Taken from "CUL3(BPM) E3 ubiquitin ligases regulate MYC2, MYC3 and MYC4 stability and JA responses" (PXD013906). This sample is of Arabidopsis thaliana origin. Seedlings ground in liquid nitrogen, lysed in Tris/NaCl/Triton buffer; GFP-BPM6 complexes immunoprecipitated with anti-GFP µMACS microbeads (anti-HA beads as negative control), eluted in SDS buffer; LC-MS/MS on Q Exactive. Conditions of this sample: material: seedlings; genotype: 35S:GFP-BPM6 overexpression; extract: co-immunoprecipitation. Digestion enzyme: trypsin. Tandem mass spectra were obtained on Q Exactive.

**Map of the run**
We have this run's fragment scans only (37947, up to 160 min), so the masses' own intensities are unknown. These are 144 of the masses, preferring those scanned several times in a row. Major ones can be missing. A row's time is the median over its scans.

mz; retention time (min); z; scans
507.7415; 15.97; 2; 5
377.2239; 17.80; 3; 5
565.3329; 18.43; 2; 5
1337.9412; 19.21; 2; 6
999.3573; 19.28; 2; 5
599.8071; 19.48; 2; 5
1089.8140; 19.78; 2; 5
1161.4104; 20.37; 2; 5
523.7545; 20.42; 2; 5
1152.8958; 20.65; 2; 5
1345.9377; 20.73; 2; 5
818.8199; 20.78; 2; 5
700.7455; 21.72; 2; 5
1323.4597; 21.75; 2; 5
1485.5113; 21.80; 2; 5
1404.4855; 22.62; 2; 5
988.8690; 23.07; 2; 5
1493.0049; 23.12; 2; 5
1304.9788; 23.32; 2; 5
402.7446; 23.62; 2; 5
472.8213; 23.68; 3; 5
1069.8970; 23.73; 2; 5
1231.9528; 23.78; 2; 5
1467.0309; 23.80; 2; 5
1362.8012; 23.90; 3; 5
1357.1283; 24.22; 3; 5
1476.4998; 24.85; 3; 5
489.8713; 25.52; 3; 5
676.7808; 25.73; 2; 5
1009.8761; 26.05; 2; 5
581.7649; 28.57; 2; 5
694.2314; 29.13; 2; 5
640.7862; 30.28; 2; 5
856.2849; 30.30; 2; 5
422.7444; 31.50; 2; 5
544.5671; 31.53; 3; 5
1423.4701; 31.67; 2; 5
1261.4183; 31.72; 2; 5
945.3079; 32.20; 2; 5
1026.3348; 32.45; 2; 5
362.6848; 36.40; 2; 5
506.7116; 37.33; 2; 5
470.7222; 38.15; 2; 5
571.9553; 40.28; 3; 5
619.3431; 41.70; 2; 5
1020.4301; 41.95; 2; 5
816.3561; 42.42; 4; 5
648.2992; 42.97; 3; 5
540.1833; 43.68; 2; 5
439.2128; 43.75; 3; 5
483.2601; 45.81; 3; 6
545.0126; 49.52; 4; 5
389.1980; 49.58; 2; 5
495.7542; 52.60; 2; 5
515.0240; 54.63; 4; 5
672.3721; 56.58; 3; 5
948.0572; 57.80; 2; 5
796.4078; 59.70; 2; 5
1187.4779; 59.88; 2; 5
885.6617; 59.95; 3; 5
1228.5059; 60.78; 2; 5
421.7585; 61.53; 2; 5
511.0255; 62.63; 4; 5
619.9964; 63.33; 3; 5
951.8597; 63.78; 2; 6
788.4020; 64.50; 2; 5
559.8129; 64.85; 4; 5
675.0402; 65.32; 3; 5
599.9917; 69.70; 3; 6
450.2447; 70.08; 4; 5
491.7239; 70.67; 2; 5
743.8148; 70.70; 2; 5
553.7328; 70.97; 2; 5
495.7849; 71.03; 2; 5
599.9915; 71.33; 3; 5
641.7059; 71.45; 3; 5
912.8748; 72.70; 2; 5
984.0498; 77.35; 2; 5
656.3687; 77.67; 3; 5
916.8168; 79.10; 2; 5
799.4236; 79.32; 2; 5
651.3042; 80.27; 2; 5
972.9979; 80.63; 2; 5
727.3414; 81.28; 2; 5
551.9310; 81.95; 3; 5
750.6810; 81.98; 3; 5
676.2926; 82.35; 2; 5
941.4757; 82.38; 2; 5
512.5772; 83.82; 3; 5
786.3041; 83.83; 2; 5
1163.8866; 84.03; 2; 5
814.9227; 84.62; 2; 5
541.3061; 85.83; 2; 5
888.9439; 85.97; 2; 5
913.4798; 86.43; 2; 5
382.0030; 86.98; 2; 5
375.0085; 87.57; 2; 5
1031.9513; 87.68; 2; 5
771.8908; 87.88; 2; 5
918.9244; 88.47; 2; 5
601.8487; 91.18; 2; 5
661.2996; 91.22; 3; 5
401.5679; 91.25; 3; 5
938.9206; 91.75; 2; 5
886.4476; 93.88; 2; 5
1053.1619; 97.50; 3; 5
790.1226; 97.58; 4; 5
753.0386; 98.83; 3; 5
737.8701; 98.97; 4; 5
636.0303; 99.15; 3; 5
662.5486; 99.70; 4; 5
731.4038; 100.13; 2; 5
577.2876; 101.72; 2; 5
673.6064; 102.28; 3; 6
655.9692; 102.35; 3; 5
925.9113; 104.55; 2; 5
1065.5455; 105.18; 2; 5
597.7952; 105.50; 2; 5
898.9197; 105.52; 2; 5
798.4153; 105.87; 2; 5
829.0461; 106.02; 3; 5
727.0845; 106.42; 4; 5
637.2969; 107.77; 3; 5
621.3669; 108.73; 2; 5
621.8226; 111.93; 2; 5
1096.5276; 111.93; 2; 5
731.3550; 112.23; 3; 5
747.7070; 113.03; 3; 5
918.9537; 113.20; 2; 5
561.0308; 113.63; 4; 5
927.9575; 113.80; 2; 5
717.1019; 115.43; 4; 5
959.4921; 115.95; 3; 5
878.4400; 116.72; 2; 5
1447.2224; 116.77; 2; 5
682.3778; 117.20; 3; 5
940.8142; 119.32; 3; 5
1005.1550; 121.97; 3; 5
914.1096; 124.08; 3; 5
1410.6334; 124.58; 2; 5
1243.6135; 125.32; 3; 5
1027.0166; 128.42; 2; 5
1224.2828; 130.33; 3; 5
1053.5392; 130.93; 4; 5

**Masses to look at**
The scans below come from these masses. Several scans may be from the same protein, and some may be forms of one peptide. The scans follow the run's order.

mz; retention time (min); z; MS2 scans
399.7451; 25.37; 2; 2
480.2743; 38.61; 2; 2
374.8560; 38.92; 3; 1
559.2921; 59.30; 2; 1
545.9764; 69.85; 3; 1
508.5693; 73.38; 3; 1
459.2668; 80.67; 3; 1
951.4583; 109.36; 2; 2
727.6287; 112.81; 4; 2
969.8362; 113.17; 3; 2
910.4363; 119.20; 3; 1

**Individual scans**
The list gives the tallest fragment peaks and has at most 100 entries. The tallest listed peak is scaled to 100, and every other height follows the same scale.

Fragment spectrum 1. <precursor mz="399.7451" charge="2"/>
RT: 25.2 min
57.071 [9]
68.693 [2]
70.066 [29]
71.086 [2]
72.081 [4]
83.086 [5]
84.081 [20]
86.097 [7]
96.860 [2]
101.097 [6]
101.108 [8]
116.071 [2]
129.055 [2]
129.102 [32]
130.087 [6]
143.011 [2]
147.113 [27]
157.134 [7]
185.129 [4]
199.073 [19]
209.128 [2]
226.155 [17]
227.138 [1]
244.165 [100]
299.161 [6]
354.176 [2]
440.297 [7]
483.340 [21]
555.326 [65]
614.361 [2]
ID: ALVRDPK (0.90)
Annotation:
- 147.113: y1 +K
- 244.165: y2 +P
- 614.361: y5 +VRD
- 185.129: b2 +AL
- 440.297: b4 +VR
- 555.326: b5 +D
- 129.102: y1-H2O
- 130.087: y1-NH3
- 226.155: y2-H2O
- 227.138: y2-NH3
- 157.134: a2
- 70.066: imm. P
- 72.081: imm. V
- 84.081: imm. K-NH3
- 86.097: imm. L/I
- 101.108: imm. K

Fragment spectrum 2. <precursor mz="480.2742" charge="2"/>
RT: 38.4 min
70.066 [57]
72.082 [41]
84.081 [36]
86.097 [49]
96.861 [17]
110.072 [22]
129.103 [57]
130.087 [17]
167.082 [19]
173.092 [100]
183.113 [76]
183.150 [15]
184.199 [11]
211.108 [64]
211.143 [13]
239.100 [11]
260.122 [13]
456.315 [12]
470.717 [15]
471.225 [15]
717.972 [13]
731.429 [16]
ID: no reliable match

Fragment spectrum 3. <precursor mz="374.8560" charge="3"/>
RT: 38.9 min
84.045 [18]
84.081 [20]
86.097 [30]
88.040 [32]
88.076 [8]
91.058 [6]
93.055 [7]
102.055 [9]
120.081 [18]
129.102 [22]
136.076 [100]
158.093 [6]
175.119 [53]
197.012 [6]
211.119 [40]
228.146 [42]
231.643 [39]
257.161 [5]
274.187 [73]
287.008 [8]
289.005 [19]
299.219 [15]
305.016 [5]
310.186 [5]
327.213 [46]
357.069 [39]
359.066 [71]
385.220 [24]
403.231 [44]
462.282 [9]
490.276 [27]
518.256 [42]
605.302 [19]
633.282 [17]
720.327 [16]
ID: ARVYDDEVR (0.99)
Annotation:
- 175.119: y1 +R
- 274.187: y2 +V
- 403.231: y3 +E
- 518.256: y4 +D
- 633.282: y5 +D
- 228.146: b2 +AR
- 327.213: b3 +V
- 490.276: b4 +Y
- 605.302: b5 +D
- 720.327: b6 +D
- 158.093: y1-NH3
- 257.161: y2-NH3
- 385.220: y3-H2O
- 211.119: b2-NH3
- 310.186: b3-NH3
- 299.219: a3
- 462.282: a4
- 84.045: imm. E-H2O
- 88.040: imm. D
- 102.055: imm. E
- 136.076: imm. Y

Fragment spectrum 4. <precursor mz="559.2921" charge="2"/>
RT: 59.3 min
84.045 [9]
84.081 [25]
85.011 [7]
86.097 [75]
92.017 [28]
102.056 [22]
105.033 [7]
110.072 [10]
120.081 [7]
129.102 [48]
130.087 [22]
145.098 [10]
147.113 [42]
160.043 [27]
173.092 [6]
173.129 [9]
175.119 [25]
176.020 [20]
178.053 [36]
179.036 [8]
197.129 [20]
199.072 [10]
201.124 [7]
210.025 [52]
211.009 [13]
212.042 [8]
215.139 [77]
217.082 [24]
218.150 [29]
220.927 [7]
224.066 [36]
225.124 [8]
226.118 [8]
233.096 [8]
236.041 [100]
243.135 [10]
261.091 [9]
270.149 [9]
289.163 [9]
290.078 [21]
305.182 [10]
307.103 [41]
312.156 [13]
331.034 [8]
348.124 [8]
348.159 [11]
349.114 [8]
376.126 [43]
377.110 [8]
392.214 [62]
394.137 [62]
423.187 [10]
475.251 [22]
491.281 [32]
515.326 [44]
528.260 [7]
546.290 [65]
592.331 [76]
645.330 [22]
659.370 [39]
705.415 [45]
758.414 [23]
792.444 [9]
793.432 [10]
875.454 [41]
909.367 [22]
ID: ELSEIAEQAK (0.90)
Annotation:
- 147.113: y1 +K
- 218.150: y2 +A
- 475.251: y4 +EQ
- 546.290: y5 +A
- 659.370: y6 +I
- 875.454: y8 +SE
- 243.135: b2 +EL
- 129.102: y1-H2O
- 130.087: y1-NH3
- 201.124: y2-NH3
- 225.124: b2-H2O
- 312.156: b3-H2O
- 102.056: a1
- 215.139: a2
- 84.045: imm. E-H2O
- 84.081: imm. K-NH3
- 86.097: imm. L/I

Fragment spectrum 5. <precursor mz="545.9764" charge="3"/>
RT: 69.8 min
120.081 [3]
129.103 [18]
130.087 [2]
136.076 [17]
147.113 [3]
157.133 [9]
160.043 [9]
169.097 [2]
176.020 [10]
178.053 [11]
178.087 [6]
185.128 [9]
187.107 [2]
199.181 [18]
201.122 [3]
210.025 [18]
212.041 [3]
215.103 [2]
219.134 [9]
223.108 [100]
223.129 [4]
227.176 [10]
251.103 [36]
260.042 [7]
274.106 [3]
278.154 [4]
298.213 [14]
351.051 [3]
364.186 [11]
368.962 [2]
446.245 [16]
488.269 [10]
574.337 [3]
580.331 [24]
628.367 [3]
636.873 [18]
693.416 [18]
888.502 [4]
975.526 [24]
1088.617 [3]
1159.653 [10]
ID: SYLIAISGEKKPAMK (0.99)
Annotation:
- 147.113: y1 +K
- 278.154: y2 +M
- 446.245: y4 +PA
- 574.337: y5 +K
- 888.502: y8 +GEK
- 975.526: y9 +S
- 488.269: y9^2
- 1088.617: y10 +I
- 1159.653: y11 +A
- 580.331: y11^2
- 636.873: y12^2 +I
- 693.416: y13^2 +L
- 251.103: b2 +SY
- 364.186: b3 +L
- 129.103: y1-H2O
- 130.087: y1-NH3
- 223.108: a2
- 157.133: internal IA-CO
- 169.097: internal PA
- 185.128: internal IA
- 199.181: internal LI-CO
- 201.122: internal IS
- 227.176: internal LI
- 274.106: internal SGE
- 298.213: internal LIA
- 136.076: imm. Y

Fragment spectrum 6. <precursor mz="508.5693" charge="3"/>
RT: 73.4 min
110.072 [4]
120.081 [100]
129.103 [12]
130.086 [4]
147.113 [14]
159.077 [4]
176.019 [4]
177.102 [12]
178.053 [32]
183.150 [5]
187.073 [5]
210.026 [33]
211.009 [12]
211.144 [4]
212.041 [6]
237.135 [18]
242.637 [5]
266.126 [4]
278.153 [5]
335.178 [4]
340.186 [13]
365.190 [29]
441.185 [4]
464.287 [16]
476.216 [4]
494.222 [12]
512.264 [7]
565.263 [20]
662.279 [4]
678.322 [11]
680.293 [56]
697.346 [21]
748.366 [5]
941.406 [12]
ID: VHQFAGGFDAESMK (0.99)
Annotation:
- 147.113: y1 +K
- 278.153: y2 +M
- 494.222: y4 +ES
- 565.263: y5 +A
- 680.293: y6 +D
- 941.406: y9 +GGF
- 237.135: b2 +VH
- 365.190: b3 +Q
- 512.264: b4 +F
- 697.346: b7 +AGG
- 129.103: y1-H2O
- 130.086: y1-NH3
- 476.216: y4-H2O
- 662.279: y6-H2O
- 159.077: internal DA-CO
- 187.073: internal DA
- 266.126: internal HQ
- 110.072: imm. H
- 120.081: imm. F

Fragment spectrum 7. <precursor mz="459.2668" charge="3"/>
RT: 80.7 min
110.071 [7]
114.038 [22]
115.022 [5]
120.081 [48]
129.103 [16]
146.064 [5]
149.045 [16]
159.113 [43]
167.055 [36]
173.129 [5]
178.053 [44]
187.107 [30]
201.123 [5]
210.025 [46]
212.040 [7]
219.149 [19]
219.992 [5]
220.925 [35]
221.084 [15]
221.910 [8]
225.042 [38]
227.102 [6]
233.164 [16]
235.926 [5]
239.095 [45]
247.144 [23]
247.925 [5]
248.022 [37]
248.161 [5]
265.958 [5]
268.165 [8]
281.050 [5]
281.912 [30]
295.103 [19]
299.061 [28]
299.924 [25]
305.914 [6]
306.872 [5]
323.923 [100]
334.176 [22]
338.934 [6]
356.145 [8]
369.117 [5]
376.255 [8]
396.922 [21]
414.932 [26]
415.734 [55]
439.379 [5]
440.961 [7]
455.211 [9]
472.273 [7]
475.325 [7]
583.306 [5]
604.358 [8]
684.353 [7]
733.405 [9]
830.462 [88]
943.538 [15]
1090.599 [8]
ID: VSVFLPEEVKTK (0.99)
Annotation:
- 248.161: y2 +TK
- 376.255: y3 +K
- 475.325: y4 +V
- 604.358: y5 +E
- 733.405: y6 +E
- 830.462: y7 +P
- 415.734: y7^2
- 943.538: y8 +L
- 472.273: y8^2
- 1090.599: y9 +F
- 187.107: b2 +VS
- 129.103: y1-H2O
- 268.165: b3-H2O
- 159.113: a2
- 334.176: internal SVF
- 356.145: internal PEE
- 455.211: internal PEEV
- 583.306: internal PEEVK
- 684.353: internal PEEVKT
- 120.081: imm. F

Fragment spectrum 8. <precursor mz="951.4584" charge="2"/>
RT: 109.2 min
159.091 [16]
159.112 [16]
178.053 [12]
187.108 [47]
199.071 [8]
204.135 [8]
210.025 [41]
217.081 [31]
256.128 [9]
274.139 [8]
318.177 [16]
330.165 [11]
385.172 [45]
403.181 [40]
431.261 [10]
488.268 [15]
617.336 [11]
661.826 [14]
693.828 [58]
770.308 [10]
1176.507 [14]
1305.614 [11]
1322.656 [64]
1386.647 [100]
ID: unassigned

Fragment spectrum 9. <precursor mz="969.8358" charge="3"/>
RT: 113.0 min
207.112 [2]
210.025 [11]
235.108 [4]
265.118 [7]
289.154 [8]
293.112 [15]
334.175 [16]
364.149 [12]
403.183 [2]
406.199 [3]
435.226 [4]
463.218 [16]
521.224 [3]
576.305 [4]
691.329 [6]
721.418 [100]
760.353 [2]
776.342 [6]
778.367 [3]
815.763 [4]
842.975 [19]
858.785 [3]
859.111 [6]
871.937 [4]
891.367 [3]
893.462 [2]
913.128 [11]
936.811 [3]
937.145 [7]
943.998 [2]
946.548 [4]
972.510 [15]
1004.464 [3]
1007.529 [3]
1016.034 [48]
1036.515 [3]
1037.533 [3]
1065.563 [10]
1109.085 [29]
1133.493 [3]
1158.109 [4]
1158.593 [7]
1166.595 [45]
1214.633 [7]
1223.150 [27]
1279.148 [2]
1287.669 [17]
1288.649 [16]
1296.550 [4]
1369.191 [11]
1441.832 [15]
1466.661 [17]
ID: VAYELDSVSGSDKDPNREFLLLQGVR (0.90)
Annotation:
- 1441.832: y12
- 721.418: y12^2
- 842.975: y14^2 +KD
- 943.998: y16^2 +SD
- 972.510: y17^2 +G
- 1016.034: y18^2 +S
- 1065.563: y19^2 +V
- 1109.085: y20^2 +S
- 1166.595: y21^2 +D
- 1223.150: y22^2 +L
- 1287.669: y23^2 +E
- 1369.191: y24^2 +Y
- 913.128: y24^3
- 936.811: y25^3 +A
- 334.175: b3 +VAY
- 463.218: b4 +E
- 576.305: b5 +L
- 691.329: b6 +D
- 778.367: b7 +S
- 1466.661: b14
- 1007.529: y18-NH3^2
- 1214.633: y22-NH3^2
- 1279.148: y23-NH3^2
- 760.353: b7-H2O
- 435.226: a4
- 207.112: internal AY-CO
- 235.108: internal AY
- 265.118: internal YE-CO
- 293.112: internal YE
- 364.149: internal AYE
- 406.199: internal YEL
- 521.224: internal YELD
- 937.145: y25^3 isotope

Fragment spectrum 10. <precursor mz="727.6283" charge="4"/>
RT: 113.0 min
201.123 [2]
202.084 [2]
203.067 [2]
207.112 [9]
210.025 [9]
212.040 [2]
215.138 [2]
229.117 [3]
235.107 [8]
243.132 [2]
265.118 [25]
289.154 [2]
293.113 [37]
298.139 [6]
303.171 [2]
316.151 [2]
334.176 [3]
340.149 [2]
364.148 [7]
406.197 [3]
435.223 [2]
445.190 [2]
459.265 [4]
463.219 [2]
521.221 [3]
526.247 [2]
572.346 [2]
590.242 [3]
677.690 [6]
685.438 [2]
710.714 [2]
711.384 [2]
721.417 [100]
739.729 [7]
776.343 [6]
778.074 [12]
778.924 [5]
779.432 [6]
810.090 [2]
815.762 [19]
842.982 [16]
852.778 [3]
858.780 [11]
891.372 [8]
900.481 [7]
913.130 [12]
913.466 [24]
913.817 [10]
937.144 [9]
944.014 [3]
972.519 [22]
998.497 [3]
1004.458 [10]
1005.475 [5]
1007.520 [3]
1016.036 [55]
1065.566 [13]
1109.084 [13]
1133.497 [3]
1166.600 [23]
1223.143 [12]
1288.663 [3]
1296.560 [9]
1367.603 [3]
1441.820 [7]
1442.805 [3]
The same neutral mass as scan 9, at another charge and at about the same time. Shared peaks include that scan's y16^2, y17^2, y18^2, y19^2, y20^2, y21^2, y22^2 and y24^3.
ID: VAYELDSVSGSDKDPNREFLLLQGVR (0.99)
Annotation:
- 459.265: y4
- 572.346: y5 +L
- 685.438: y6 +L
- 1441.820: y12
- 721.417: y12^2
- 778.924: y13^2 +D
- 842.982: y14^2 +K
- 900.481: y15^2 +D
- 944.014: y16^2 +S
- 972.519: y17^2 +G
- 1016.036: y18^2 +S
- 677.690: y18^3
- 1065.566: y19^2 +V
- 710.714: y19^3
- 1109.084: y20^2 +S
- 739.729: y20^3
- 1166.600: y21^2 +D
- 778.074: y21^3
- 1223.143: y22^2 +L
- 815.762: y22^3
- 858.780: y23^3 +E
- 913.130: y24^3 +Y
- 334.176: b3 +VAY
- 463.219: b4 +E
- 1007.520: y18-NH3^2
- 435.223: a4
- 201.123: internal LD-CO
- 203.067: internal DS
- 207.112: internal AY-CO
- 215.138: internal EL-CO
- 229.117: internal LD
- 235.107: internal AY
- 243.132: internal EL
- 265.118: internal YE-CO
- 293.113: internal YE
- 298.139: internal LDS-H2O
- 316.151: internal LDS
- 364.148: internal AYE
- 406.197: internal YEL
- 445.190: internal ELDS
- 521.221: internal YELD
- 779.432: y13^2 isotope
- 913.466: y24^3 isotope

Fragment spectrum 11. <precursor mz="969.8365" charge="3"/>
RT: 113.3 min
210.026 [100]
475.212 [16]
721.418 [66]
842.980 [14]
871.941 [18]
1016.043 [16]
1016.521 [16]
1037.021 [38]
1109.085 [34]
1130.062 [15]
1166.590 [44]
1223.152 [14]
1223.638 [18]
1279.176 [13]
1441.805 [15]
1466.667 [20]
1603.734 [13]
Same precursor as scan 9 and at about the same time. Shared peaks include that scan's b14, y12, y12^2, y14^2, y18^2, y20^2, y21^2 and y22^2.
ID: VAYELDSVSGSDKDPNREFLLLQGVR (0.60)
Annotation:
- 1441.805: y12
- 721.418: y12^2
- 842.980: y14^2 +KD
- 1016.043: y18^2
- 1109.085: y20^2 +SV
- 1166.590: y21^2 +D
- 1223.152: y22^2 +L
- 1466.667: b14

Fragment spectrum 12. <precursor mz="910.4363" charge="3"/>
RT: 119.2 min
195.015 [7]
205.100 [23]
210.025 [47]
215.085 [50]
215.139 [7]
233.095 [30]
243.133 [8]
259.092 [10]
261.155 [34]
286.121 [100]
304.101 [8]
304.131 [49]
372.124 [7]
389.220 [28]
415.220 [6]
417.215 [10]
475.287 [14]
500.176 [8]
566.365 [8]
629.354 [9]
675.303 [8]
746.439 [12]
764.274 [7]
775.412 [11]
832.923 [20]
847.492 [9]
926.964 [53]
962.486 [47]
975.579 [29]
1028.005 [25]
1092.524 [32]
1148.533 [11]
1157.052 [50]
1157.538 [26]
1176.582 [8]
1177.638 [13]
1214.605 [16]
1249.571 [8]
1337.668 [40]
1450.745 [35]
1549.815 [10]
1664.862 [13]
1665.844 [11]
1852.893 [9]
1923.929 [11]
ID: MTAIEEMAGMDVLC[Carbamidomethyl]SDKTGTLTLNK (0.99)
Annotation:
- 261.155: y2 +NK
- 475.287: y4 +TL
- 746.439: y7 +GTL
- 847.492: y8 +T
- 975.579: y9 +K
- 1177.638: y11 +SD
- 1337.668: y12 +C[Carbamidomethyl]
- 1450.745: y13 +L
- 1549.815: y14 +V
- 775.412: y14^2
- 1664.862: y15 +D
- 832.923: y15^2
- 1852.893: y17 +GM
- 926.964: y17^2
- 1923.929: y18 +A
- 962.486: y18^2
- 1028.005: y19^2 +M
- 1092.524: y20^2 +E
- 1157.052: y21^2 +E
- 233.095: b2 +MT
- 304.131: b3 +A
- 417.215: b4 +I
- 675.303: b6 +EE
- 1148.533: y21-NH3^2
- 215.085: b2-H2O
- 286.121: b3-H2O
- 205.100: a2
- 389.220: a4
- 215.139: internal TL
- 243.133: internal IE
- 259.092: internal EE
- 415.220: internal TAIE

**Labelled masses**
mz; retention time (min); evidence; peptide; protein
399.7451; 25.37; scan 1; ALVRDPK; PCAP1
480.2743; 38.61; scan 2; unassigned; -
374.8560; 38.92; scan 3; ARVYDDEVR; RCA
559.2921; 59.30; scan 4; ELSEIAEQAK; AHA1 (or a close relative)
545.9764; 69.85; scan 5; SYLIAISGEKKPAMK; PSAF
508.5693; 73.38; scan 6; VHQFAGGFDAESMK; CHUP1
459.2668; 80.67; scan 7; VSVFLPEEVKTK; PCAP1
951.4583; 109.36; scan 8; unassigned; -
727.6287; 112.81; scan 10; VAYELDSVSGSDKDPNREFLLLQGVR; CHUP1
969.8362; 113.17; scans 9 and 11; VAYELDSVSGSDKDPNREFLLLQGVR; CHUP1
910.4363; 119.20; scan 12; MTAIEEMAGMDVLC[Carbamidomethyl]SDKTGTLTLNK; AHA1 (or a close relative)

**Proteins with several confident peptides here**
- Scans 1 and 7: 2 peptides of Plasma membrane-associated cation-binding protein 1 (PCAP1, Q96262). These scans cover residues 68-74 and 126-137 of its 225 residues.
- Scans 4 and 12: 2 peptides of ATPase 1, plasma membrane-type (AHA1, P20649). These scans cover residues 314-338 and 902-911 of its 949 residues. Each could also come from a close relative.
- Scans 6, 9 and 10: 2 peptides of Protein CHUP1, chloroplastic (CHUP1, Q9LI74). These scans cover residues 930-955 and 960-973 of its 1004 residues. Scan 11 may belong here too.